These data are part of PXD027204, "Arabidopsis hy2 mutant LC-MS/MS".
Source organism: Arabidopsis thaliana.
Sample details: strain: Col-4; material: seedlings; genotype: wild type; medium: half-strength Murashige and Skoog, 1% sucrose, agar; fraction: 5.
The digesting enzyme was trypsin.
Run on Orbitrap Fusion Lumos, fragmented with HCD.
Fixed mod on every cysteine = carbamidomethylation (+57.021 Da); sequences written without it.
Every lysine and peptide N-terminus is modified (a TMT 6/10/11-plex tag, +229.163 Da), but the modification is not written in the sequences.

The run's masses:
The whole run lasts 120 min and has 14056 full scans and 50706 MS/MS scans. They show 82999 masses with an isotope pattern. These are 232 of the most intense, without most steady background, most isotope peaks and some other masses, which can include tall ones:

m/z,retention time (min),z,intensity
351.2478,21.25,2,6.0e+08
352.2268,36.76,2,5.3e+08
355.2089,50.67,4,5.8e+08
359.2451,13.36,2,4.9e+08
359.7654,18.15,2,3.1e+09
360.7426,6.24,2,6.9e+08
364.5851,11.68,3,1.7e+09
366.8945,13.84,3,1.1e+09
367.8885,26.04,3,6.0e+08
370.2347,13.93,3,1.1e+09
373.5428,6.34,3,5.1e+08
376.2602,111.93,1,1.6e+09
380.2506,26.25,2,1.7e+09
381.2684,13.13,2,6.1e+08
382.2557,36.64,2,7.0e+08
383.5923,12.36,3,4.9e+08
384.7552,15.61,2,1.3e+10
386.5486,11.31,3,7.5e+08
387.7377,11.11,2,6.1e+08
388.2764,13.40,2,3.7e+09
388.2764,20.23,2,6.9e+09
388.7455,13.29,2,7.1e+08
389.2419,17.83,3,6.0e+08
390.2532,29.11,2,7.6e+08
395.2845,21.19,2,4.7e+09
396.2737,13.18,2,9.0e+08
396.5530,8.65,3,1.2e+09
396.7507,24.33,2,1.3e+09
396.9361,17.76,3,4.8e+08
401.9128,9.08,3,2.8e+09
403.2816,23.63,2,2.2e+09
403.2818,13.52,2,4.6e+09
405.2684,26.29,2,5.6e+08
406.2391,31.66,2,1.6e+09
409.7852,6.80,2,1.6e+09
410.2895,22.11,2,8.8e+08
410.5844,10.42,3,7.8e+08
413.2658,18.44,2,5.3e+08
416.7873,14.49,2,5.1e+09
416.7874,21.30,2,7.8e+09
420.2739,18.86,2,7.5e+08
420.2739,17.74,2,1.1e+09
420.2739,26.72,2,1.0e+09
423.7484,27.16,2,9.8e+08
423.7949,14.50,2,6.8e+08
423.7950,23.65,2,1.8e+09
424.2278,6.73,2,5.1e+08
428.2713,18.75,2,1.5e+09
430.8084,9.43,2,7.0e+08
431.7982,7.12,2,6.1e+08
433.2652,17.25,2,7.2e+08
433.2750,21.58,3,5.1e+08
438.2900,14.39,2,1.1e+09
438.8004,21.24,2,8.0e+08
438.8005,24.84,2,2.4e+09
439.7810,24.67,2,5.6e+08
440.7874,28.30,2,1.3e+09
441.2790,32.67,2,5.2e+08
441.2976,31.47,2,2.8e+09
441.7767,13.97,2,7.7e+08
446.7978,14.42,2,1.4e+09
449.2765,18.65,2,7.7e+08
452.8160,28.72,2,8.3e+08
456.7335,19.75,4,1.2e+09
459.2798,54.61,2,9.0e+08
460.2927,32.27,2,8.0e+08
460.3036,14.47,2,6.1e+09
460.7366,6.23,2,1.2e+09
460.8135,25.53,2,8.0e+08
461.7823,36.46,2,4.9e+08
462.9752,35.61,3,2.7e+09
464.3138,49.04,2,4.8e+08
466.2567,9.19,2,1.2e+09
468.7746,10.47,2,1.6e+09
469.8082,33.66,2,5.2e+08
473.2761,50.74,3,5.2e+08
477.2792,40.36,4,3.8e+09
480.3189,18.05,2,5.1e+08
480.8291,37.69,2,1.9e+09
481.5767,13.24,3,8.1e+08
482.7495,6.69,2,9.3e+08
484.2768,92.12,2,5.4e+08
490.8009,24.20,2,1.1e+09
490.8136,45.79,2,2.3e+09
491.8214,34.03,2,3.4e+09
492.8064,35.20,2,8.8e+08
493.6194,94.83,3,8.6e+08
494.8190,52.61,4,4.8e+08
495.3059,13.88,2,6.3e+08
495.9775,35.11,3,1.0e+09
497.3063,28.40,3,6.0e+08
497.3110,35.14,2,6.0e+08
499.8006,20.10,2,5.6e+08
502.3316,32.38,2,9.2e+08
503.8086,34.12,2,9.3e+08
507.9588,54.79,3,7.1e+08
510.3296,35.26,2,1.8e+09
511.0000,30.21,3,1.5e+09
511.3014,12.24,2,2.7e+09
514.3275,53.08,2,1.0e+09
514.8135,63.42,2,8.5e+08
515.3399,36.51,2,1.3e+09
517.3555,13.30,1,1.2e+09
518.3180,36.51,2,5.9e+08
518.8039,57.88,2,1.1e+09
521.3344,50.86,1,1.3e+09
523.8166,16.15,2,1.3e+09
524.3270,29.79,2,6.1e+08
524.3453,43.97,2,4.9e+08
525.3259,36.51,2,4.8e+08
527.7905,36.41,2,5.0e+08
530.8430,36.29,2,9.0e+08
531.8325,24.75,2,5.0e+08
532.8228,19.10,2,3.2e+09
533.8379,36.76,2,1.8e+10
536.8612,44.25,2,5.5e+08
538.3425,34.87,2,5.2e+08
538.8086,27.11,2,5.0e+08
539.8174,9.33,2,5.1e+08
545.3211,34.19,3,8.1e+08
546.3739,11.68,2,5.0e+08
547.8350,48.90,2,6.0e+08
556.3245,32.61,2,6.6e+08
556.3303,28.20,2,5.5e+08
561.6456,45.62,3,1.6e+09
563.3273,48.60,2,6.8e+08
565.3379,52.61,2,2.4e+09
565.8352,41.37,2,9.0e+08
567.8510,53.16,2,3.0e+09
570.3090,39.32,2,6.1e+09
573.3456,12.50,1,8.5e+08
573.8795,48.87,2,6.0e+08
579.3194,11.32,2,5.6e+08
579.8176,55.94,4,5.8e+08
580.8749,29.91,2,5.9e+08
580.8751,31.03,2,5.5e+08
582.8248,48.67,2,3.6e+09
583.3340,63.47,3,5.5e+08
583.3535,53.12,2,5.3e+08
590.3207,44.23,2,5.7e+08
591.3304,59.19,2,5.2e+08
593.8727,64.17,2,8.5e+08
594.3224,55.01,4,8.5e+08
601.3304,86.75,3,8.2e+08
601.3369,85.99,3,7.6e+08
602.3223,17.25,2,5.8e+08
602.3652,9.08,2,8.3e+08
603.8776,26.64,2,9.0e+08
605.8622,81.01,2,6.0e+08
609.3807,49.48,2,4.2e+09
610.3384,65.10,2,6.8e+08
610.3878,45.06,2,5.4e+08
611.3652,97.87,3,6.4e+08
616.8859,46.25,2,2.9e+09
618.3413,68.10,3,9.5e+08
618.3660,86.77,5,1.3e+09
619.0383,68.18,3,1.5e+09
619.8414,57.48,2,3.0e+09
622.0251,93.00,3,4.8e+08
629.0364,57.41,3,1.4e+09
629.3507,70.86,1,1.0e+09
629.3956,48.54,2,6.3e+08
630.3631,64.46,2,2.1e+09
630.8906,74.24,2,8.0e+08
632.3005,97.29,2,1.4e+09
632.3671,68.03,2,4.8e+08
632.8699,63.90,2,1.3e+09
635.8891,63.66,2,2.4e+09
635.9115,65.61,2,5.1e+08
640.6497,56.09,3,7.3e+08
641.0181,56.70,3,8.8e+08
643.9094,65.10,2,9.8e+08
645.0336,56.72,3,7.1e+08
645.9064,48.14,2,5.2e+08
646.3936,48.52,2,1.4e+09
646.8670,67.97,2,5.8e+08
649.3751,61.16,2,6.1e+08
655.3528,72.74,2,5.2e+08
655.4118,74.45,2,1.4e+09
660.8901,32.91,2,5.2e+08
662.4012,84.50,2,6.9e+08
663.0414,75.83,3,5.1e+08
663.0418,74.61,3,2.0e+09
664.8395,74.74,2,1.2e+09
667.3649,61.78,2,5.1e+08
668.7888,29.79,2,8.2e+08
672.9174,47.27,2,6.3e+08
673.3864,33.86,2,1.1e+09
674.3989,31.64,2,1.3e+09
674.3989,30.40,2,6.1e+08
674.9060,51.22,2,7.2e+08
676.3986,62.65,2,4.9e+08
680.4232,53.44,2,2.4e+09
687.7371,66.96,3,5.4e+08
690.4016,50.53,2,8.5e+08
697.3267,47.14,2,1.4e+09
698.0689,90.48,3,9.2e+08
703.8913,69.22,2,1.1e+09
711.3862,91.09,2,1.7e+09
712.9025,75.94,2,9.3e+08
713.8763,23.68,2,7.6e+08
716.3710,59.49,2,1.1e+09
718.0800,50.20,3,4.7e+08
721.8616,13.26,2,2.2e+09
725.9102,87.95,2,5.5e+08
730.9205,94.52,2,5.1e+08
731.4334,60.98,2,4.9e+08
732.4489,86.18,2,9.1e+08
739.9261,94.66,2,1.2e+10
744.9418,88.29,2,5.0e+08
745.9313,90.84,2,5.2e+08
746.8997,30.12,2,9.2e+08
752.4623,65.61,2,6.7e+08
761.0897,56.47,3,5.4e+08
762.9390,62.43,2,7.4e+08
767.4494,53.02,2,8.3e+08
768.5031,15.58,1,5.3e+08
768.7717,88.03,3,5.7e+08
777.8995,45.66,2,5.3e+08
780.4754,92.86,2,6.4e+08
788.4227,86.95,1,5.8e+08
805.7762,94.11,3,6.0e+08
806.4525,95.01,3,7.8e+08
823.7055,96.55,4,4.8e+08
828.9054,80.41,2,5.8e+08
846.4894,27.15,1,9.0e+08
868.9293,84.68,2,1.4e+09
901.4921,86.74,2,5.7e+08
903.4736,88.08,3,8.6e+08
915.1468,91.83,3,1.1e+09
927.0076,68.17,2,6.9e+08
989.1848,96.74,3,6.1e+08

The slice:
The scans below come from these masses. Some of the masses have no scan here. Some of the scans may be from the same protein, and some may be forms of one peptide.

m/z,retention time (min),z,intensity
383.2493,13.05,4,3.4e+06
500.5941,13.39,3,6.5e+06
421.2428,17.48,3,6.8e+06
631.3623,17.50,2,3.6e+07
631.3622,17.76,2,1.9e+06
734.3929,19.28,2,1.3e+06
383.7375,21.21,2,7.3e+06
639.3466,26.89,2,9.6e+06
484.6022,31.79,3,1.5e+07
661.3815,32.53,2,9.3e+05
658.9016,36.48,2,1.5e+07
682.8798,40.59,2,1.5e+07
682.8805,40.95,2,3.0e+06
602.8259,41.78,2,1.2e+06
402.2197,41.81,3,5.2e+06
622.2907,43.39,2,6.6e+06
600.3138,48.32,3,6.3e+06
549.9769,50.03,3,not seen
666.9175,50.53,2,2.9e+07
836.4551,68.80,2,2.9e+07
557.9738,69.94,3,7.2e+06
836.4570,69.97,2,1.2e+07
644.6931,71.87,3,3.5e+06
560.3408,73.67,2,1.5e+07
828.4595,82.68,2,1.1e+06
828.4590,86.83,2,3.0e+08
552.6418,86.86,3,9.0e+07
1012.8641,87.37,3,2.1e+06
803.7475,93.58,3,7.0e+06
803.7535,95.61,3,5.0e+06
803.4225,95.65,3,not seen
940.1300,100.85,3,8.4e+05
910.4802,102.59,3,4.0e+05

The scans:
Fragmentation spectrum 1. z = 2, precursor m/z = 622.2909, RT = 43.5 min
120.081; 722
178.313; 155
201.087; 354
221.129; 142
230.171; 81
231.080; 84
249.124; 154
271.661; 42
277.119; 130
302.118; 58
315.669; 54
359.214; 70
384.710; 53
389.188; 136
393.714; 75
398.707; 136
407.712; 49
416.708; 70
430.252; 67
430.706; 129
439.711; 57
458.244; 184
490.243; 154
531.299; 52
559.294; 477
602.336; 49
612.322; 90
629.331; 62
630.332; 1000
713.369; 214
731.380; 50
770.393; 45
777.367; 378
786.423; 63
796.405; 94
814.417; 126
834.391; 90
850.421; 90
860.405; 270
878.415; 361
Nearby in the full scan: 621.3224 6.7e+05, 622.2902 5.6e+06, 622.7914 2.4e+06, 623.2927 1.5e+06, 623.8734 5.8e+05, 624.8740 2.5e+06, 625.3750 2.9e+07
Fragment assignments: 359.214 (b1 +E), 430.252 (b2 +A), 559.294 (b3 +E), 630.332 (b4 +A), 777.367 (b5 +M[+15.9949]), 878.415 (b6 +T), 201.087 (y2-H2O), 612.322 (b4-H2O), 713.369 (b5-CH4SO), 814.417 (b6-CH4SO), 860.405 (b6-H2O), 531.299 (a3), 602.336 (a4), 850.421 (a6), 221.129 (TF-CO internal), 249.124 (TF internal), 277.119 (FE internal), 120.081 (imm(F)), 230.171 (whole tag)
Proposed sequence: EAEAM[+15.9949]TFEA
Certainty: 0.90

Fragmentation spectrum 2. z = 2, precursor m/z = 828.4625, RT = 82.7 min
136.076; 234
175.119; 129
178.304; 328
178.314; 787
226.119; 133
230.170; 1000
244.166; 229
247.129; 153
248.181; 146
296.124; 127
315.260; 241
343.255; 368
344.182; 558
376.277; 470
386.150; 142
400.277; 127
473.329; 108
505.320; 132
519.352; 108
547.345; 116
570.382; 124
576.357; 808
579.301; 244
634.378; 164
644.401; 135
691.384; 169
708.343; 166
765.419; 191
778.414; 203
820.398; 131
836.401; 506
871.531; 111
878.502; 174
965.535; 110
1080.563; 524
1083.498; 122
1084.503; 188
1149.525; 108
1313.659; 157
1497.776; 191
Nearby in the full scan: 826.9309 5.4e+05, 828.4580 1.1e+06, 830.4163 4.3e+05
Fragment assignments: 376.277 (y1 +K), 505.320 (y2 +E), 576.357 (y3 +A), 691.384 (y4 +D), 778.414 (y5 +S), 1313.659 (y10), 343.255 (b1 +I), 400.277 (b2 +G), 547.345 (b3 +F), 634.378 (b4 +S), 765.419 (b5 +M), 878.502 (b6 +I), 965.535 (b7 +S), 1080.563 (b8 +D), 315.260 (a1), 519.352 (a3), 230.170 (whole tag)
Proposed sequence: IGFSMISDAEK
Certainty: 0.99

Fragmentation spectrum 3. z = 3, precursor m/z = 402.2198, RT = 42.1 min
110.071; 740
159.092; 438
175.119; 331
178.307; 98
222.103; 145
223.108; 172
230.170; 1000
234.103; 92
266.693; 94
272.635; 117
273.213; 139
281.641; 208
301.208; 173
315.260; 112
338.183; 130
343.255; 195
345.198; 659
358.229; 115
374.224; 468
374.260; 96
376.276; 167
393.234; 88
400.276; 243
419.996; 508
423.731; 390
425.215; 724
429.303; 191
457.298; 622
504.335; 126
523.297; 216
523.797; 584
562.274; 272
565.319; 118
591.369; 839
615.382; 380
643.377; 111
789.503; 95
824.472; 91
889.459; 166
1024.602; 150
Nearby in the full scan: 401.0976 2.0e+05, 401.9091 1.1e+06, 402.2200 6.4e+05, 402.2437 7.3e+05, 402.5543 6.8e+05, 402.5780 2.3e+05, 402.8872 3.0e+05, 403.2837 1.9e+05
Fragment assignments: 175.119 (y1 +R), 338.183 (y2 +Y), 425.215 (y3 +S), 562.274 (y4 +H), 281.641 (y4^2+), 343.255 (b1 +L), 400.276 (b2 +G), 457.298 (b3 +G), 643.377 (b4 +W), 272.635 (y4-H2O^2+), 315.260 (a1), 429.303 (a3), 615.382 (a4), 110.071 (imm(H)), 159.092 (imm(W)), 230.170 (whole tag)
Proposed sequence: LGGWHSYR
Certainty: 0.99

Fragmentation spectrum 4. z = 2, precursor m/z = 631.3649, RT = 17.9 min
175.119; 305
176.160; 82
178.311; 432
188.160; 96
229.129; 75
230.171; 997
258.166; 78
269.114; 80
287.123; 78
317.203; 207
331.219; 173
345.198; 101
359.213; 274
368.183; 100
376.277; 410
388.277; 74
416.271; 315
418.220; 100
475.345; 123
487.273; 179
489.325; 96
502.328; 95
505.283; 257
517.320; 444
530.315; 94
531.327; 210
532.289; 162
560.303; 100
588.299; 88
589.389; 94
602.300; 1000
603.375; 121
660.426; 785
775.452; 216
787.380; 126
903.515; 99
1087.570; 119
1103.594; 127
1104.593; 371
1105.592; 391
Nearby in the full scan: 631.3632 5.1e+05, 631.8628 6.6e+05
Fragment assignments: 376.277 (y1 +K), 475.345 (y2 +V), 589.389 (y3 +N), 660.426 (y4 +A), 775.452 (y5 +N[+0.9840]), 903.515 (y6 +Q), 359.213 (b1 +E), 487.273 (b2 +Q), 602.300 (b3 +N[+0.9840]), 787.380 (b5 +AN), 331.219 (a1), 230.171 (whole tag)
Proposed sequence: EQN[+0.9840]ANVK
Certainty: 0.99

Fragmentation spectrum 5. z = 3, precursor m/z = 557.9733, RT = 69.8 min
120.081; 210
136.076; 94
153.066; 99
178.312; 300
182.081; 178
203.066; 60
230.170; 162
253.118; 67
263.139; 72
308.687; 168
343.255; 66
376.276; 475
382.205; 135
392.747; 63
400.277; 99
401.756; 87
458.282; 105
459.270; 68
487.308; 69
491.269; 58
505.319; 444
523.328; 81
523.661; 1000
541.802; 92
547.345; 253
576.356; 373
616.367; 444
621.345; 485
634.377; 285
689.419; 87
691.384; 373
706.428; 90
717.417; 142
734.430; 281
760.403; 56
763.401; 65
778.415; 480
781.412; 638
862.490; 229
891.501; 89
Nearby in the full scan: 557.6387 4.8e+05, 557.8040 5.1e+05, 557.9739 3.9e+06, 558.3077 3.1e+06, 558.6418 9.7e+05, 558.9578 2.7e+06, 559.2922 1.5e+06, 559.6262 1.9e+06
Relative to scan 2, the neutral mass is about 15.99 Da heavier. Recurring here: that scan's b2, b3, b4, y1, y2, y3, y4 and y5. Shifted by that mass: scan 2's b5 to 781.412.
Fragment assignments: 376.276 (y1 +K), 505.319 (y2 +E), 576.356 (y3 +A), 691.384 (y4 +D), 778.415 (y5 +S), 891.501 (y6 +I), 343.255 (b1 +I), 400.277 (b2 +G), 547.345 (b3 +F), 634.377 (b4 +S), 781.412 (b5 +M[+15.9949]), 487.308 (y2-H2O), 760.403 (y5-H2O), 616.367 (b4-H2O), 717.417 (b5-CH4SO), 763.401 (b5-H2O), 203.066 (SD internal), 120.081 (imm(F)), 230.170 (whole tag)
Proposed sequence: IGFSM[+15.9949]ISDAEK
Certainty: 0.99

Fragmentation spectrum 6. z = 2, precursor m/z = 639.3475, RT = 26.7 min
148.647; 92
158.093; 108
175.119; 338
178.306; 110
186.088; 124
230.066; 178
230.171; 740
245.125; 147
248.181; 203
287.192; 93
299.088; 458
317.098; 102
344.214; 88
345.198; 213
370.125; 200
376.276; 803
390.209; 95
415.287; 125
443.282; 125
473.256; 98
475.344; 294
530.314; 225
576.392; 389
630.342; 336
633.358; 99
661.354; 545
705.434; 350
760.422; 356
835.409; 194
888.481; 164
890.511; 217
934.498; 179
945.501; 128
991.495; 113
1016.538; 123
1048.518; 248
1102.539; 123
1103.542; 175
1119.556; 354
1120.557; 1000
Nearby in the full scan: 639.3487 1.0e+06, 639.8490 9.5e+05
Fragment assignments: 175.119 (y1 +R), 390.209 (y4 +GAS), 835.409 (y8), 991.495 (y10 +GV), 287.192 (b1 +G), 344.214 (b2 +G), 443.282 (b3 +V), 530.314 (b4 +S), 661.354 (b5 +M), 760.422 (b6 +V), 888.481 (b7 +Q), 945.501 (b8 +G), 1016.538 (b9 +A), 158.093 (y1-NH3), 245.125 (y2-NH3), 415.287 (a3), 633.358 (a5), 630.342 (prec-H2O^2+), 230.171 (whole tag)
Proposed sequence: GGVSMVQGASR
Certainty: 0.99

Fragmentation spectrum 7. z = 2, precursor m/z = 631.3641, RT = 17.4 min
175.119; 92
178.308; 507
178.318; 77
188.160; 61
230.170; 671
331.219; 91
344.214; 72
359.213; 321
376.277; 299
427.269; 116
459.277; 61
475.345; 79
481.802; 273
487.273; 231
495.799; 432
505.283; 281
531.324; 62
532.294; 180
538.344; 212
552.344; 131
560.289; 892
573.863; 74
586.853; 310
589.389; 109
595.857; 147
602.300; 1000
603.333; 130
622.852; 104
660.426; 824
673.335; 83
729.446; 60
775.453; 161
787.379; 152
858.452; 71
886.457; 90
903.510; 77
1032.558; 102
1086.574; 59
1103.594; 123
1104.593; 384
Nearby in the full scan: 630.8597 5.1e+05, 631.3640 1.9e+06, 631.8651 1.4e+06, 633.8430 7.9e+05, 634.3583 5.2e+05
Same precursor as scan 4. Shared peaks include scan 4's b3, b5, y1, y2, y3, y4, y5 and y6.
Fragment assignments: 376.277 (y1 +K), 475.345 (y2 +V), 589.389 (y3 +N), 660.426 (y4 +A), 775.453 (y5 +N[+0.9840]), 903.510 (y6 +Q), 359.213 (b1 +E), 487.273 (b2 +Q), 602.300 (b3 +N[+0.9840]), 673.335 (b4 +A), 787.379 (b5 +N), 886.457 (b6 +V), 331.219 (a1), 459.277 (a2), 858.452 (a6), 622.852 (prec-NH3^2+), 230.170 (whole tag)
Proposed sequence: EQN[+0.9840]ANVK
Certainty: 0.99

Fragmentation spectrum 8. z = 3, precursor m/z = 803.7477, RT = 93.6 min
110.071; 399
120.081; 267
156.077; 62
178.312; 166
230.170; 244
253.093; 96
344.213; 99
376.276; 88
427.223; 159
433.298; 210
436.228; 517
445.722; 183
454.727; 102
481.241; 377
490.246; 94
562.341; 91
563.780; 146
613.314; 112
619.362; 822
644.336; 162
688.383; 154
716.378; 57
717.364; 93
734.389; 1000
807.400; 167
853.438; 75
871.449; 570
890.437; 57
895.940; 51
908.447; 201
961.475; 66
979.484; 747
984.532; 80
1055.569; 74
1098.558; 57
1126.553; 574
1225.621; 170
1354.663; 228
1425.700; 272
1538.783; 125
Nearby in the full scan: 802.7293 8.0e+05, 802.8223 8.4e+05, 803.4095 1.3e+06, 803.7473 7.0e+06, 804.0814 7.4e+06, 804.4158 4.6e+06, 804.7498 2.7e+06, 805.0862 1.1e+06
Fragment assignments: 376.276 (y1 +K), 433.298 (y2 +G), 562.341 (y3 +E), 619.362 (y4 +G), 734.389 (y5 +N[+0.9840]), 871.449 (y6 +H), 436.228 (y6^2+), 984.532 (y7 +I), 1055.569 (y8 +A), 344.213 (b1 +N), 644.336 (b3 +WN), 807.400 (b4 +Y), 908.447 (b5 +T), 979.484 (b6 +A), 1126.553 (b7 +F), 1225.621 (b8 +V), 1354.663 (b9 +E), 1425.700 (b10 +A), 1538.783 (b11 +I), 895.940 (b13^2+ +HN[+0.9840]), 716.378 (y5-H2O), 717.364 (y5-NH3), 853.438 (y6-H2O), 427.223 (y6-H2O^2+), 890.437 (b5-H2O), 961.475 (b6-H2O), 1098.558 (a7), 253.093 (HN[+0.9840] internal), 110.071 (imm(H)), 120.081 (imm(F)), 230.170 (whole tag)
Proposed sequence: NWNYTAFVEAIHN[+0.9840]GEGK
Certainty: 0.99

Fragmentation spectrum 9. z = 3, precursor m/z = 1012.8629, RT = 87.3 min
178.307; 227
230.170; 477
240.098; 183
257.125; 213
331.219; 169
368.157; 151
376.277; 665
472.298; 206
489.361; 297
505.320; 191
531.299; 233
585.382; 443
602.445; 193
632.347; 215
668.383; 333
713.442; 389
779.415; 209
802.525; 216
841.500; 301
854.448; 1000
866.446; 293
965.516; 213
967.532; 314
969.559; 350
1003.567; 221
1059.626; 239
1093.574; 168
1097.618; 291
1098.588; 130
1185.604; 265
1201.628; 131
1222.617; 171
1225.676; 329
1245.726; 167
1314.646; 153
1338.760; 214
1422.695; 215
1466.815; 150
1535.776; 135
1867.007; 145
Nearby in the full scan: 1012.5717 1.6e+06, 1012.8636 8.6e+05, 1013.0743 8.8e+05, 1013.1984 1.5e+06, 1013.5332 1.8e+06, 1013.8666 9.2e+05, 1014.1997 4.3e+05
Fragment assignments: 376.277 (y1 +K), 505.320 (y2 +E), 668.383 (y3 +Y), 854.448 (y5 +GE), 967.532 (y6 +I), 1185.604 (y8 +SM), 1314.646 (y9 +E), 472.298 (b2 +EL), 585.382 (b3 +I), 713.442 (b4 +Q), 841.500 (b5 +Q), 969.559 (b6 +Q), 1097.618 (b7 +Q), 1225.676 (b8 +Q), 1338.760 (b9 +L), 1466.815 (b10 +Q), 779.415 (y4-H2O), 331.219 (a1), 257.125 (QQ internal), 230.170 (whole tag)
Proposed sequence: ELIQQQQQLQQQESMIGEYEK
Certainty: 0.99
Apparently also in the isolation window: TAETFSVQEAEILK [z=2] - 489.361 (y2), 531.299 (b3), 602.445 (y3), 632.347 (b4), 802.525 (y5), 866.446 (b6), 965.516 (b7), 1059.626 (y7), 1093.574 (b8), 1222.617 (b9), 1245.726 (y9), 1422.695 (b11), 1535.776 (b12)

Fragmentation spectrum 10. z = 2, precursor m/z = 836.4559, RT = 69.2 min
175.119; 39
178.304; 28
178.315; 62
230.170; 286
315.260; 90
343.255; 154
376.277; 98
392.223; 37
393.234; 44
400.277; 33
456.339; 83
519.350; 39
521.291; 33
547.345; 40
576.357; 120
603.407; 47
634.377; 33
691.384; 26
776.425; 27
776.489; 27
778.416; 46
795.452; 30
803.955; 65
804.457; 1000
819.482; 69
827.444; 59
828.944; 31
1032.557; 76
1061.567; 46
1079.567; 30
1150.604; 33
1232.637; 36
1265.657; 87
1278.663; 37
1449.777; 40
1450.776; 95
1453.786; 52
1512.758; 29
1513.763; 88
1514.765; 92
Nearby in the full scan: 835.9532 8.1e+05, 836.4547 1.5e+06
The same neutral mass as scan 5, at another charge. Shared peaks include that scan's b1, b2, b3, b4, y1, y3, y4 and y5.
Fragment assignments: 376.277 (y1 +K), 576.357 (y3 +AE), 691.384 (y4 +D), 778.416 (y5 +S), 343.255 (b1 +I), 400.277 (b2 +G), 547.345 (b3 +F), 634.377 (b4 +S), 1061.567 (y8-CH4SO), 1265.657 (y10-CH4SO), 1032.557 (b8-CH4SO), 1232.637 (b10-CH4SO), 315.260 (a1), 519.350 (a3), 804.457 (prec-CH4SO^2+), 827.444 (prec-H2O^2+), 230.170 (whole tag)
Proposed sequence: IGFSM[+15.9949]ISDAEK
Certainty: 0.99

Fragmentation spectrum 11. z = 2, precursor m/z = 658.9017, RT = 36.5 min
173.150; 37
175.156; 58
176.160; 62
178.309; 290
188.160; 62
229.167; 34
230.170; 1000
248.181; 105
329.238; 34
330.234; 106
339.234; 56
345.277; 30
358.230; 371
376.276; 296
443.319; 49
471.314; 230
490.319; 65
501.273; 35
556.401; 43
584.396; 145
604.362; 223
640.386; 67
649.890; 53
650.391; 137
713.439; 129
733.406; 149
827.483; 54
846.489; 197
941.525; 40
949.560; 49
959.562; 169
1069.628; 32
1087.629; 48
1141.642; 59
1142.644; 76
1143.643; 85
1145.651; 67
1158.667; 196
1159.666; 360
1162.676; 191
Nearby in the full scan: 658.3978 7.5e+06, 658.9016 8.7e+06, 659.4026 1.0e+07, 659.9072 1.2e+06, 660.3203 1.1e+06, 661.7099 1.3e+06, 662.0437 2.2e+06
Fragment assignments: 376.276 (y1 +K), 490.319 (y2 +N), 604.362 (y3 +N), 733.406 (y4 +E), 846.489 (y5 +L), 358.230 (b1 +Q), 471.314 (b2 +L), 584.396 (b3 +L), 713.439 (b4 +E), 827.483 (b5 +N), 941.525 (b6 +N), 330.234 (a1), 443.319 (a2), 556.401 (a3), 649.890 (prec-H2O^2+), 650.391 (prec-NH3^2+), 230.170 (whole tag)
Proposed sequence: QLLENNK
Certainty: 0.99

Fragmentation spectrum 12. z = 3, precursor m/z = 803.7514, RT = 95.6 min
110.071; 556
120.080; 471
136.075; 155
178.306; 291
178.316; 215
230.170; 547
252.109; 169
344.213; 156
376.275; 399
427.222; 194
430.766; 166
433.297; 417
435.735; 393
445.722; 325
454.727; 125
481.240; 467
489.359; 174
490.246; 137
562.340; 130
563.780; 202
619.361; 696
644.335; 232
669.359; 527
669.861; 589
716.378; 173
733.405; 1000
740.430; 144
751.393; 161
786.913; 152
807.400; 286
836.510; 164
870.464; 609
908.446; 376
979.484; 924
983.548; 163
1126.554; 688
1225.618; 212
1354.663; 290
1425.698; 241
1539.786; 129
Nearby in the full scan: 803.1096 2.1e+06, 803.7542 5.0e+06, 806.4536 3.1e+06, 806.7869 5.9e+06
Fragment assignments: 376.275 (y1 +K), 433.297 (y2 +G), 562.340 (y3 +E), 619.361 (y4 +G), 733.405 (y5 +N), 870.464 (y6 +H), 435.735 (y6^2+), 983.548 (y7 +I), 344.213 (b1 +N), 644.335 (b3 +WN), 807.400 (b4 +Y), 908.446 (b5 +T), 979.484 (b6 +A), 1126.554 (b7 +F), 1225.618 (b8 +V), 1354.663 (b9 +E), 1425.698 (b10 +A), 716.378 (y5-NH3), 427.222 (y6-NH3^2+), 252.109 (HN internal), 110.071 (imm(H)), 120.080 (imm(F)), 136.075 (imm(Y)), 230.170 (whole tag)
Proposed sequence: NWNYTAFVEAIHNGEGK with an M+1 precursor
Certainty: 0.99

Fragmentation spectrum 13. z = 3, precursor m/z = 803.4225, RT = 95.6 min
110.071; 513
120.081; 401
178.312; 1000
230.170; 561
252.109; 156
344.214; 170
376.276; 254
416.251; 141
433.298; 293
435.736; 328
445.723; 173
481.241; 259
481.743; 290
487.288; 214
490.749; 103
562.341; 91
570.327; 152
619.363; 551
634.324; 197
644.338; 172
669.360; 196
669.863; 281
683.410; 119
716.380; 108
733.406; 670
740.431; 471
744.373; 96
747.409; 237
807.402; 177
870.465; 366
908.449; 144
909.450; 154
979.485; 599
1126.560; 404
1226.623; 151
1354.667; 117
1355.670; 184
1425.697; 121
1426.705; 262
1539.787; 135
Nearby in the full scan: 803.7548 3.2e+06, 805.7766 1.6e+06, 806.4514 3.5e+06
Compared with scan 8, the neutral mass is about 0.98 Da lighter. The peaks in common include scan 8's b6, b7, b9, b10, y1, y2, y3 and y4. Moved by the same mass, divided by the ion's charge: scan 8's y5 to 733.406, y6 to 870.465, y6^2+ to 435.736.
Fragment assignments: 376.276 (y1 +K), 433.298 (y2 +G), 562.341 (y3 +E), 619.363 (y4 +G), 733.406 (y5 +N), 870.465 (y6 +H), 435.736 (y6^2+), 344.214 (b1 +N), 644.338 (b3 +WN), 807.402 (b4 +Y), 908.449 (b5 +T), 979.485 (b6 +A), 1126.560 (b7 +F), 1354.667 (b9 +VE), 1425.697 (b10 +A), 716.380 (y5-NH3), 252.109 (HN internal), 110.071 (imm(H)), 120.081 (imm(F)), 230.170 (whole tag), 909.450 (b5 isotope), 1355.670 (b9 isotope)
Proposed sequence: NWNYTAFVEAIHNGEGK
Certainty: 0.99

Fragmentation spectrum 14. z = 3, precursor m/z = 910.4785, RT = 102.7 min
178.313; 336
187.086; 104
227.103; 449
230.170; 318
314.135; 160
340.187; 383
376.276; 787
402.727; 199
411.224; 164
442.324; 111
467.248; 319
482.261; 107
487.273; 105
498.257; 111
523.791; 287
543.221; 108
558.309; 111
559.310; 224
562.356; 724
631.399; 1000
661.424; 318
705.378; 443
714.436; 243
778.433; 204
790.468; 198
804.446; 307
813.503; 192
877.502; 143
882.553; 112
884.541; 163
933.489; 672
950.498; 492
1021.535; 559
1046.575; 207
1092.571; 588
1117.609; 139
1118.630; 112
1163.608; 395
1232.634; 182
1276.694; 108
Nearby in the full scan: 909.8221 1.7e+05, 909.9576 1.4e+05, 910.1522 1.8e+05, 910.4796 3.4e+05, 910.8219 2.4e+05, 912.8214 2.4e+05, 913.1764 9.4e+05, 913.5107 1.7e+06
Fragment assignments: 376.276 (y1 +K), 631.399 (y4 +PSA), 778.433 (y5 +M[+15.9949]), 877.502 (y6 +V), 487.273 (b3 +AAD), 558.309 (b4 +A), 705.378 (b5 +F), 804.446 (b6 +V), 933.489 (b7 +E), 1046.575 (b8 +L), 1117.609 (b9 +A), 1232.634 (b10 +D), 714.436 (y5-CH4SO), 813.503 (y6-CH4SO), 884.541 (y7-CH4SO), 230.170 (whole tag), 559.310 (b4 isotope)
Proposed sequence: AADAFVELADASGYGLAVM[+15.9949]PSAK with an M+1 precursor
Certainty: 0.90

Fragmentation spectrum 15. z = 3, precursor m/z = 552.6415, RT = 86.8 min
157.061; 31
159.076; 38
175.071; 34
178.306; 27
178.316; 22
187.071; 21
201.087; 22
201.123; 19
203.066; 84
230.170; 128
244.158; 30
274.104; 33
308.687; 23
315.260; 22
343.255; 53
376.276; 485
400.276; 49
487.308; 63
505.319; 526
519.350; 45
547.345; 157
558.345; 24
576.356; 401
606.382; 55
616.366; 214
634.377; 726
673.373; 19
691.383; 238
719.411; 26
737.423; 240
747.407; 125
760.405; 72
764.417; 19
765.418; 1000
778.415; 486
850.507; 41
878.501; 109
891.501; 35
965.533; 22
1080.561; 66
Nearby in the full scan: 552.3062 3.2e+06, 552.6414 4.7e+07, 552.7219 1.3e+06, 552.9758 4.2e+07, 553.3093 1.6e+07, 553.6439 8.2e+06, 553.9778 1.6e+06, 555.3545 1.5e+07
The same neutral mass as scan 2, at another charge, but 4 min later. Recurring here: scan 2's b6, b7, b8, y1, y2, y3, y4 and y5.
Fragment assignments: 376.276 (y1 +K), 505.319 (y2 +E), 576.356 (y3 +A), 691.383 (y4 +D), 778.415 (y5 +S), 891.501 (y6 +I), 343.255 (b1 +I), 400.276 (b2 +G), 547.345 (b3 +F), 634.377 (b4 +S), 765.418 (b5 +M), 878.501 (b6 +I), 965.533 (b7 +S), 1080.561 (b8 +D), 487.308 (y2-H2O), 244.158 (y2-H2O^2+), 558.345 (y3-H2O), 673.373 (y4-H2O), 760.405 (y5-H2O), 616.366 (b4-H2O), 747.407 (b5-H2O), 315.260 (a1), 519.350 (a3), 606.382 (a4), 737.423 (a5), 850.507 (a6), 159.076 (DA-CO internal), 175.071 (SD-CO internal), 187.071 (DA internal), 201.087 (AE internal), 201.123 (IS internal), 203.066 (SD internal), 274.104 (SDA internal), 230.170 (whole tag)
Proposed sequence: IGFSMISDAEK
Certainty: 0.99

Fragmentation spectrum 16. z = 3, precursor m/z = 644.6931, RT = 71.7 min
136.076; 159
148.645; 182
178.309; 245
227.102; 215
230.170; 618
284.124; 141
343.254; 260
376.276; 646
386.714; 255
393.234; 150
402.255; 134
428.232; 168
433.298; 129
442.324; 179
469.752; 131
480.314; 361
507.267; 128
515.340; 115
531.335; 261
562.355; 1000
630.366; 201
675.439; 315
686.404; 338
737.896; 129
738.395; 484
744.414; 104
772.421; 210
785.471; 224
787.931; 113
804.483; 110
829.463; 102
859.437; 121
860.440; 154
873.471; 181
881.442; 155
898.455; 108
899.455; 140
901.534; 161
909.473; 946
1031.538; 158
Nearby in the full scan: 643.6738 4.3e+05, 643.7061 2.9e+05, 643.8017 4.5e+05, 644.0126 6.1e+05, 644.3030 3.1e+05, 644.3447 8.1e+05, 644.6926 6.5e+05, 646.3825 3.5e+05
Fragment assignments: 376.276 (y1 +K), 562.355 (y2 +W), 675.439 (y3 +I), 804.483 (y4 +E), 901.534 (y5 +P), 343.254 (b1 +I), 480.314 (b2 +H), 772.421 (b4 +YE), 386.714 (b4^2+), 873.471 (b5 +T), 1031.538 (b7 +TG), 428.232 (b5-H2O^2+), 507.267 (b7-H2O^2+), 227.102 (PE internal), 284.124 (GPE internal), 136.076 (imm(Y)), 230.170 (whole tag)
Proposed sequence: IHYETTGPEIWK
Certainty: 0.99

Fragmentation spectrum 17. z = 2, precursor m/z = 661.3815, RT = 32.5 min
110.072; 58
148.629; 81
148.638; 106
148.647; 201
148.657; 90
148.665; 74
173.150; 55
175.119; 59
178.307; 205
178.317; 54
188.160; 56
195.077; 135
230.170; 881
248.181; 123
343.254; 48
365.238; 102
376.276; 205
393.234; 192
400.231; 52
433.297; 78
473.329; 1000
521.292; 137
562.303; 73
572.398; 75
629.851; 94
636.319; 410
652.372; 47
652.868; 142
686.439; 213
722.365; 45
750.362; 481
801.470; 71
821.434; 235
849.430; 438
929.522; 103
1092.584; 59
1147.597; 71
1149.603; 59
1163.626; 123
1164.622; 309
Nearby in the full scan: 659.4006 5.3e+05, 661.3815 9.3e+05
Fragment assignments: 376.276 (y1 +K), 473.329 (y2 +P), 572.398 (y3 +V), 686.439 (y4 +N), 801.470 (y5 +D), 929.522 (y6 +Q), 393.234 (b1 +Y), 521.292 (b2 +Q), 636.319 (b3 +D), 750.362 (b4 +N), 849.430 (b5 +V), 365.238 (a1), 722.365 (a4), 821.434 (a5), 652.372 (prec-H2O^2+), 652.868 (prec-NH3^2+), 230.170 (whole tag)
Proposed sequence: YQDNVPK
Certainty: 0.99

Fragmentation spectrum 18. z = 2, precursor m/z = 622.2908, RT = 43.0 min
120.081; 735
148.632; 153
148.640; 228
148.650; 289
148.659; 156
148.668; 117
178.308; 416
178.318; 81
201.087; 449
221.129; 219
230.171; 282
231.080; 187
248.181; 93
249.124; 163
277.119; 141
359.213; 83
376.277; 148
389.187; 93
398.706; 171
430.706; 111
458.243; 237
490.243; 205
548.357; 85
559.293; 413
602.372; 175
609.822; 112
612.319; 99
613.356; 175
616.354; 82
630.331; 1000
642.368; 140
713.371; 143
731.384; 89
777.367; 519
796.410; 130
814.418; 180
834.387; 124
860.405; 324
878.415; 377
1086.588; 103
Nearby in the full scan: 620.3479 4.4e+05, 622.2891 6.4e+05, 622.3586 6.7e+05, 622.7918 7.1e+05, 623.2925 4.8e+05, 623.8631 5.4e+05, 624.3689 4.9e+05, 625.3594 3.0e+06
Same precursor as scan 1. Recurring here: that scan's b1, b3, b4, b5 and b6.
Fragment assignments: 359.213 (b1 +E), 559.293 (b3 +AE), 630.331 (b4 +A), 777.367 (b5 +M[+15.9949]), 878.415 (b6 +T), 201.087 (y2-H2O), 612.319 (b4-H2O), 713.371 (b5-CH4SO), 814.418 (b6-CH4SO), 860.405 (b6-H2O), 221.129 (TF-CO internal), 249.124 (TF internal), 277.119 (FE internal), 120.081 (imm(F)), 230.171 (whole tag)
Proposed sequence: EAEAM[+15.9949]TFEA
Certainty: 0.80
Close rivals: other 0.20

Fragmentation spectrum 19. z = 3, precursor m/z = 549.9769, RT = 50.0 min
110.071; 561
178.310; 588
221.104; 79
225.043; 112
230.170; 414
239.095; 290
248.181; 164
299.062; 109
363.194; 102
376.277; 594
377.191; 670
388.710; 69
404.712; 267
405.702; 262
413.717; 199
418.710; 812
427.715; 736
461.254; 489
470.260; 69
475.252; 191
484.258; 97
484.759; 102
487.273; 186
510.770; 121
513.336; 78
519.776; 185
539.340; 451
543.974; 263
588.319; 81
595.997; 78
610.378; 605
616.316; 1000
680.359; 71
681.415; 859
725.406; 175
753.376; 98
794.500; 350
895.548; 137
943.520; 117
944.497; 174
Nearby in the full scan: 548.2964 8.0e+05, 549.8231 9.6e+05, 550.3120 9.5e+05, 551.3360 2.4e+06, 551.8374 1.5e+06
Fragment assignments: 376.277 (y1 +K), 539.340 (y2 +Y), 610.378 (y3 +A), 681.415 (y4 +A), 794.500 (y5 +L), 895.548 (y6 +T), 487.273 (b3 +DAA), 616.316 (b4 +E), 753.376 (b5 +H), 377.191 (b5^2+), 427.715 (b6^2+ +T), 484.258 (b7^2+ +L), 519.776 (b8^2+ +A), 418.710 (b6-H2O^2+), 475.252 (b7-H2O^2+), 510.770 (b8-H2O^2+), 588.319 (a4), 543.974 (prec-H2O^3+), 110.071 (imm(H)), 230.170 (whole tag), 484.759 (b7^2+ isotope)
Proposed sequence: DAAEHTLAAYK
Certainty: 0.99

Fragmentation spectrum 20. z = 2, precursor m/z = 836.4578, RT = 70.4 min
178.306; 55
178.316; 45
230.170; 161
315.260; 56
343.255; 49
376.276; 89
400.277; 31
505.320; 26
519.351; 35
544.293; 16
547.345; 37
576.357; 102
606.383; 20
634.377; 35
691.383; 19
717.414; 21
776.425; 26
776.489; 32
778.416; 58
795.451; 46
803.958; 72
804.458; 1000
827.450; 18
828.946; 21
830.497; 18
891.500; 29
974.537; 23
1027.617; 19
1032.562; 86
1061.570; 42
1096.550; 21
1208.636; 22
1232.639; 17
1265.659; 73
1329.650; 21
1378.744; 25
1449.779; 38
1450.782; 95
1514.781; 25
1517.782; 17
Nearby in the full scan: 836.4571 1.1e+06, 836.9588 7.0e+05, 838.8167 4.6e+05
The same neutral mass as scan 5, at another charge. Recurring here: scan 5's b3, b4, y1, y2, y3, y4, y5 and y6.
Fragment assignments: 376.276 (y1 +K), 505.320 (y2 +E), 576.357 (y3 +A), 691.383 (y4 +D), 778.416 (y5 +S), 891.500 (y6 +I), 1329.650 (y10), 343.255 (b1 +I), 400.277 (b2 +G), 547.345 (b3 +F), 634.377 (b4 +S), 1096.550 (b8), 974.537 (y7-CH4SO), 1061.570 (y8-CH4SO), 1208.636 (y9-CH4SO), 1265.659 (y10-CH4SO), 717.414 (b5-CH4SO), 830.497 (b6-CH4SO), 1032.562 (b8-CH4SO), 1232.639 (b10-CH4SO), 315.260 (a1), 519.351 (a3), 606.383 (a4), 804.458 (prec-CH4SO^2+), 827.450 (prec-H2O^2+), 230.170 (whole tag)
Proposed sequence: IGFSM[+15.9949]ISDAEK
Certainty: 0.99

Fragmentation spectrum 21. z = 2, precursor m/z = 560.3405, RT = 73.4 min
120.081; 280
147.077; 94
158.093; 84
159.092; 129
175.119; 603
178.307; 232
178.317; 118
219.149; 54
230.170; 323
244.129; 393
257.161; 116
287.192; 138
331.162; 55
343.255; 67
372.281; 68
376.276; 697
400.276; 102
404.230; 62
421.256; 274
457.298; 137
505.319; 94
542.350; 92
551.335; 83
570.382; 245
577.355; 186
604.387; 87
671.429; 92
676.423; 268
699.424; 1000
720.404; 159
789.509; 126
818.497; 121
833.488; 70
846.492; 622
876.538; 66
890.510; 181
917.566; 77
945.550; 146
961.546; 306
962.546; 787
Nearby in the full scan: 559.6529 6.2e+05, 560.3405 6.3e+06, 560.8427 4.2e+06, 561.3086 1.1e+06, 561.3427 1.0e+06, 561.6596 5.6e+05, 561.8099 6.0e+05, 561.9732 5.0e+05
Fragment assignments: 175.119 (y1 +R), 421.256 (y3 +FV), 720.404 (y6 +GLE), 833.488 (y7 +I), 287.192 (b1 +G), 400.276 (b2 +I), 457.298 (b3 +G), 570.382 (b4 +L), 699.424 (b5 +E), 846.492 (b6 +F), 158.093 (y1-NH3), 257.161 (y2-NH3), 404.230 (y3-NH3), 372.281 (a2), 671.429 (a5), 818.497 (a6), 551.335 (prec-H2O^2+), 120.081 (imm(F)), 230.170 (whole tag)
Proposed sequence: GIGLEFVR
Certainty: 0.99

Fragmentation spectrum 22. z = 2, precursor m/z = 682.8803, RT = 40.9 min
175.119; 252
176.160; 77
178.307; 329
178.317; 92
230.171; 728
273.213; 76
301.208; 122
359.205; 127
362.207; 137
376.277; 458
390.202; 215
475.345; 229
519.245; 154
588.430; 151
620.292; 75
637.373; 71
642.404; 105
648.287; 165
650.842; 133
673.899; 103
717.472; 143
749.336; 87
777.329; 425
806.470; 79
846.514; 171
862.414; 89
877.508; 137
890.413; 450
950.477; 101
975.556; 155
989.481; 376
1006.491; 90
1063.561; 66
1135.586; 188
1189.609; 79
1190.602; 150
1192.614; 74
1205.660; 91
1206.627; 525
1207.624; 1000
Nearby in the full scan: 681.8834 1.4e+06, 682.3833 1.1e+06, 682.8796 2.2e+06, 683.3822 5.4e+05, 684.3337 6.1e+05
Fragment assignments: 376.277 (y1 +K), 475.345 (y2 +V), 588.430 (y3 +L), 717.472 (y4 +E), 846.514 (y5 +E), 975.556 (y6 +E), 390.202 (b1 +C), 519.245 (b2 +E), 648.287 (b3 +E), 777.329 (b4 +E), 890.413 (b5 +L), 989.481 (b6 +V), 362.207 (a1), 620.292 (a3), 749.336 (a4), 862.414 (a5), 230.171 (whole tag)
Proposed sequence: CEEELVK
Certainty: 0.99

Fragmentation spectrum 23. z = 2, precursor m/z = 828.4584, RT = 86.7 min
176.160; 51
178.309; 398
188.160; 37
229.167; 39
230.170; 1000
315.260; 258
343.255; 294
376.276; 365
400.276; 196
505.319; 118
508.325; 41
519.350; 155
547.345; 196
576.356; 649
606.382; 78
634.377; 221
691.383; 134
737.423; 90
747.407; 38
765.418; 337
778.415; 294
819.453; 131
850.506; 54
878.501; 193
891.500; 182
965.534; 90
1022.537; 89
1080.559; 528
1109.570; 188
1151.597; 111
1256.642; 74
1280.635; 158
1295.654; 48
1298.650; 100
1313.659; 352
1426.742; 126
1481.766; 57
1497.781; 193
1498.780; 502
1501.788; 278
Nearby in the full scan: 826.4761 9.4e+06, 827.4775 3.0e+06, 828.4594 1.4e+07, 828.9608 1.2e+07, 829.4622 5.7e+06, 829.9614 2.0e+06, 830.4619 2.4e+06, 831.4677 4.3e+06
Same neutral mass as scan 15, in a different charge state and at about the same time. Shared peaks include that scan's b7, b8, y1, y2, y3, y4, y5 and y6.
Fragment assignments: 376.276 (y1 +K), 505.319 (y2 +E), 576.356 (y3 +A), 691.383 (y4 +D), 778.415 (y5 +S), 891.500 (y6 +I), 1022.537 (y7 +M), 1109.570 (y8 +S), 1256.642 (y9 +F), 1313.659 (y10 +G), 343.255 (b1 +I), 400.276 (b2 +G), 547.345 (b3 +F), 634.377 (b4 +S), 765.418 (b5 +M), 878.501 (b6 +I), 965.534 (b7 +S), 1080.559 (b8 +D), 1151.597 (b9 +A), 1280.635 (b10 +E), 1295.654 (y10-H2O), 747.407 (b5-H2O), 315.260 (a1), 519.350 (a3), 606.382 (a4), 737.423 (a5), 850.506 (a6), 819.453 (prec-H2O^2+), 230.170 (whole tag)
Proposed sequence: IGFSMISDAEK
Certainty: 0.99

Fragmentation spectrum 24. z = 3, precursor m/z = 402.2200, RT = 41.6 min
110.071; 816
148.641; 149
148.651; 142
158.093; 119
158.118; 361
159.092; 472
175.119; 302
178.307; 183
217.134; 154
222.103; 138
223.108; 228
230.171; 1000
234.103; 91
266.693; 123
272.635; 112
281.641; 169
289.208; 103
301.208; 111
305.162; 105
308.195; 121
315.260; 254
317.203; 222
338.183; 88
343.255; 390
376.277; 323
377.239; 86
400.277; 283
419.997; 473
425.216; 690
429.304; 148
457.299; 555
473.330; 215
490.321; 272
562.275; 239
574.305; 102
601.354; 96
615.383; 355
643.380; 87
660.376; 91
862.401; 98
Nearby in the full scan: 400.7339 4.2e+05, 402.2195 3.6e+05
The same precursor as scan 3. The peaks in common include scan 3's b2, b3, b4, y1, y2, y3, y4 and y4^2+.
Fragment assignments: 175.119 (y1 +R), 338.183 (y2 +Y), 425.216 (y3 +S), 562.275 (y4 +H), 281.641 (y4^2+), 862.401 (y7 +GGW), 343.255 (b1 +L), 400.277 (b2 +G), 457.299 (b3 +G), 643.380 (b4 +W), 158.093 (y1-NH3), 272.635 (y4-H2O^2+), 315.260 (a1), 429.304 (a3), 615.383 (a4), 110.071 (imm(H)), 159.092 (imm(W)), 230.171 (whole tag)
Proposed sequence: LGGWHSYR
Certainty: 0.99

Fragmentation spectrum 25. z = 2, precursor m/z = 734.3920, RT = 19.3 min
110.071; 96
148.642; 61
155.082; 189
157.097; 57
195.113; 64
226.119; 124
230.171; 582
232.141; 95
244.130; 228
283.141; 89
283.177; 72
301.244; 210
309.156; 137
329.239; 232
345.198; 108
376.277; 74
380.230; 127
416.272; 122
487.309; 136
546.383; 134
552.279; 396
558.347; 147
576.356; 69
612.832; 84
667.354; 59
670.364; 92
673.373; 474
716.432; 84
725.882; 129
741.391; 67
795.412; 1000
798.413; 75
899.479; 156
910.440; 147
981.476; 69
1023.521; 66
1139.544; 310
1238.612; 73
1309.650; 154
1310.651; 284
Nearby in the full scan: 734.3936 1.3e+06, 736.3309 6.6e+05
Fragment assignments: 244.130 (y2 +PQ), 552.279 (y5 +PPN), 795.412 (y7 +SR), 910.440 (y8 +N[+0.9840]), 981.476 (y9 +A), 1139.544 (y11 +SA), 329.239 (b1 +V), 416.272 (b2 +S), 487.309 (b3 +A), 558.347 (b4 +A), 673.373 (b5 +N[+0.9840]), 612.832 (b10^2+), 226.119 (y2-H2O), 899.479 (b7-NH3), 301.244 (a1), 725.882 (prec-NH3^2+), 195.113 (PP internal), 309.156 (PPN internal), 230.171 (whole tag)
Proposed sequence: VSAAN[+0.9840]SRPPNPQ
Certainty: 0.99

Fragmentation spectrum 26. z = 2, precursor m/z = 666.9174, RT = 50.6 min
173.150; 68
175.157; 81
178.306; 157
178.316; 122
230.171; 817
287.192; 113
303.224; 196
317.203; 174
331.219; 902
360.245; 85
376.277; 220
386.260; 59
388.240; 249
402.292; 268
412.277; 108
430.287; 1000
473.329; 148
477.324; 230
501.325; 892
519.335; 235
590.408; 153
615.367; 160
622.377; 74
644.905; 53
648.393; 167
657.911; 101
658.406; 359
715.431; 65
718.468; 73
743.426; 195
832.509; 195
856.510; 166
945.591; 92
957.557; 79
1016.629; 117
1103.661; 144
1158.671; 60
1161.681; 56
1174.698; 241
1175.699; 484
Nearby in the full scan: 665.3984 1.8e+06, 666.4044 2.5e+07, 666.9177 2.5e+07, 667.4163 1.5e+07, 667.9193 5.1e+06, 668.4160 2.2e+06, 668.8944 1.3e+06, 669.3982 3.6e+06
Fragment assignments: 376.277 (y1 +K), 477.324 (y2 +T), 590.408 (y3 +L), 718.468 (y4 +Q), 832.509 (y5 +N), 945.591 (y6 +L), 1016.629 (y7 +A), 317.203 (b1 +S), 388.240 (b2 +A), 501.325 (b3 +L), 615.367 (b4 +N), 743.426 (b5 +Q), 856.510 (b6 +L), 957.557 (b7 +T), 360.245 (a2), 473.329 (a3), 715.431 (a5), 657.911 (prec-H2O^2+), 658.406 (prec-NH3^2+), 230.171 (whole tag)
Proposed sequence: SALNQLTK
Certainty: 0.99

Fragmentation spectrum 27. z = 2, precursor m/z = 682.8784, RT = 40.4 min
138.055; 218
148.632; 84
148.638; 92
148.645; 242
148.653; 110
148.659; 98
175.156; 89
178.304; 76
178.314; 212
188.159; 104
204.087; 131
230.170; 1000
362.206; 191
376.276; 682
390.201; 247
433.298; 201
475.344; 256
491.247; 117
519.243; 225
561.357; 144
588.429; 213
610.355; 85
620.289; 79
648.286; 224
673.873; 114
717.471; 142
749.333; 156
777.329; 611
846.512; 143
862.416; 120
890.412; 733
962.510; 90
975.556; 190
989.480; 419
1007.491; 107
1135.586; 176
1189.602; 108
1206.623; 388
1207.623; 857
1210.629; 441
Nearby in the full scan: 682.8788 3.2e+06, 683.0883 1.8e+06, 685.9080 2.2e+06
Same precursor as scan 22. Recurring here: that scan's b5, b6, y1, y2, y3, y4, y5 and y6.
Fragment assignments: 376.276 (y1 +K), 475.344 (y2 +V), 588.429 (y3 +L), 717.471 (y4 +E), 846.512 (y5 +E), 975.556 (y6 +E), 390.201 (b1 +C), 519.243 (b2 +E), 648.286 (b3 +E), 777.329 (b4 +E), 890.412 (b5 +L), 989.480 (b6 +V), 362.206 (a1), 491.247 (a2), 620.289 (a3), 749.333 (a4), 862.416 (a5), 673.873 (prec-H2O^2+), 230.170 (whole tag)
Proposed sequence: CEEELVK
Certainty: 0.99

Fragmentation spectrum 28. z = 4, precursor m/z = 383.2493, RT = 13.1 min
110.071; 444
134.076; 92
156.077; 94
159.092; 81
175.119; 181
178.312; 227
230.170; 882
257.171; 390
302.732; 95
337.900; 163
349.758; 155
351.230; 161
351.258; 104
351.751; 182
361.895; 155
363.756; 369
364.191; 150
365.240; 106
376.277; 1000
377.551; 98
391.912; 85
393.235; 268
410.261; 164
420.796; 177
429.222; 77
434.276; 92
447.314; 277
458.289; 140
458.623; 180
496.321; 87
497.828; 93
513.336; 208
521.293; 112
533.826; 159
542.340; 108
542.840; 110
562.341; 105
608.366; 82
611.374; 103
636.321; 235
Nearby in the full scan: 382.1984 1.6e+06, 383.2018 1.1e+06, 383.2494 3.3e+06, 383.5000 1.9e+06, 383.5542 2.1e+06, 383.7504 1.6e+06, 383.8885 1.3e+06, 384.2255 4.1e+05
Fragment assignments: 376.277 (y1 +K), 447.314 (y2 +A), 562.341 (y3 +D), 420.796 (b3^2+ +KRP), 542.340 (b5^2+ +QD), 361.895 (b5^3+), 363.756 (b2-NH3^2+), 533.826 (b5-NH3^2+), 230.170 (whole tag), 542.840 (b5^2+ isotope)
Proposed sequence: KRPQDAK
Certainty: 0.65
Close rivals: other 0.35

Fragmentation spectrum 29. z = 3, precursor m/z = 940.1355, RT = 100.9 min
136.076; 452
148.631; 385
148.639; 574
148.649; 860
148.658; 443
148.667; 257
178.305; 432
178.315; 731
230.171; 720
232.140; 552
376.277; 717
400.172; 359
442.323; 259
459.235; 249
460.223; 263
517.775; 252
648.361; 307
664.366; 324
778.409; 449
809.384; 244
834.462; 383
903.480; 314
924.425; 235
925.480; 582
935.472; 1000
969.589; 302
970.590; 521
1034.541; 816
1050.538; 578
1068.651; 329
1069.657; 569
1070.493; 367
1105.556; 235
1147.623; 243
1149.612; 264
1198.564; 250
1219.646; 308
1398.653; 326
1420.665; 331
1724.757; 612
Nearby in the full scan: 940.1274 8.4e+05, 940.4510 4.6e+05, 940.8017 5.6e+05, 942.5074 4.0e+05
Fragment assignments: 376.277 (y1 +K), 664.366 (y3 +CQ), 778.409 (y4 +N), 925.480 (y5 +F), 648.361 (b4), 935.472 (b7 +ESA), 1034.541 (b8 +V), 1147.623 (b9 +L), 230.171 (whole tag)
Proposed sequence: MLSSESAVLAETGDSWFNCQK
Certainty: 0.90

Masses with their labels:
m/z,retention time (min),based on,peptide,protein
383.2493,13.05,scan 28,KRPQDAK (uncertain),"GTL1 (A0A178WCI5), if the peptide is right"
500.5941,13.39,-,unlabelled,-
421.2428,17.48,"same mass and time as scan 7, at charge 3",EQN[+0.9840]ANVK,OASA1
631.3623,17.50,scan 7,EQN[+0.9840]ANVK,OASA1
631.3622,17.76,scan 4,EQN[+0.9840]ANVK,OASA1
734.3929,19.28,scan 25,VSAAN[+0.9840]SRPPNPQ,PDC2 (or a close relative)
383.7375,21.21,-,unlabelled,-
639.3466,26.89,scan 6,GGVSMVQGASR,NAD(P)-binding Rossmann-fold superfamily protein (A0A1P8B7H4)
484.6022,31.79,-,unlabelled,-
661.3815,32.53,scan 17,YQDNVPK,GTL1 (A0A178WCI5)
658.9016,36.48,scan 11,QLLENNK,NAD(P)-binding Rossmann-fold superfamily protein (A0A1P8B7H4)
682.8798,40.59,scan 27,CEEELVK,PDC2
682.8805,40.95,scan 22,CEEELVK,PDC2
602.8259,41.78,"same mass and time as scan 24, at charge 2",LGGWHSYR,NAD(P)-binding Rossmann-fold superfamily protein (A0A1P8B7H4)
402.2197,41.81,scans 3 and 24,LGGWHSYR,NAD(P)-binding Rossmann-fold superfamily protein (A0A1P8B7H4)
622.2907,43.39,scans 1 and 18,EAEAM[+15.9949]TFEA,OASA1
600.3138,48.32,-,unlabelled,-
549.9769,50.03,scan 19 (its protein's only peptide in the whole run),DAAEHTLAAYK,GRF2 (rests on one peptide)
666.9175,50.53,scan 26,SALNQLTK,NAD(P)-binding Rossmann-fold superfamily protein (A0A1P8B7H4)
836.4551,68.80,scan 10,IGFSM[+15.9949]ISDAEK,OASA1
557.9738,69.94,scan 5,IGFSM[+15.9949]ISDAEK,OASA1
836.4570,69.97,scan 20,IGFSM[+15.9949]ISDAEK,OASA1
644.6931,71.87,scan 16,IHYETTGPEIWK,OASA1 (or a close relative)
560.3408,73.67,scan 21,GIGLEFVR,NAD(P)-binding Rossmann-fold superfamily protein (A0A1P8B7H4)
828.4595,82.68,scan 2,IGFSMISDAEK,OASA1
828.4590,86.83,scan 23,IGFSMISDAEK,OASA1
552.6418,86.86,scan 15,IGFSMISDAEK,OASA1
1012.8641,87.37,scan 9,ELIQQQQQLQQQESMIGEYEK,GTL1 (A0A178WCI5)
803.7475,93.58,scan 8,NWNYTAFVEAIHN[+0.9840]GEGK,PDC2
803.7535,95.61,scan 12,NWNYTAFVEAIHNGEGK with an M+1 precursor,PDC2
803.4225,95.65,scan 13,NWNYTAFVEAIHNGEGK,PDC2
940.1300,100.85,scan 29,MLSSESAVLAETGDSWFNCQK,PDC2
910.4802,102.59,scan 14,AADAFVELADASGYGLAVM[+15.9949]PSAK with an M+1 precursor,PDC2

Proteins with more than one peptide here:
- Scans 1, 2, 4, 5, 7, 10, 15, 16, 20 and 23: 4 peptides of Cysteine synthase 1 (OASA1, P47998). These scans cover residues 49-59, 156-167, 195-201 and 314-322 of its 322 residues. 1 of the peptides could also come from a close relative. Scan 18 may belong here too.
- Scans 3, 6, 11, 21, 24 and 26: 5 peptides of NAD(P)-binding Rossmann-fold superfamily protein (At4g20750, A0A1P8B7H4). These scans cover residues 63-88, 225-232 and 236-243 of its 318 residues.
- Scans 8, 12, 13, 14, 22, 25, 27 and 29: 5 peptides of Pyruvate decarboxylase 2 (PDC2, Q9FFT4). These scans cover residues 269-291, 421-441, 530-546, 554-560 and 596-607 of its 607 residues. 1 of the peptides could also come from a close relative.
- Scans 9 and 17: 2 peptides of GTL1 (AXX17_At1g33930, A0A178WCI5). These scans cover residues 489-495 and 626-646 of its 703 residues. Scan 28 may belong here too.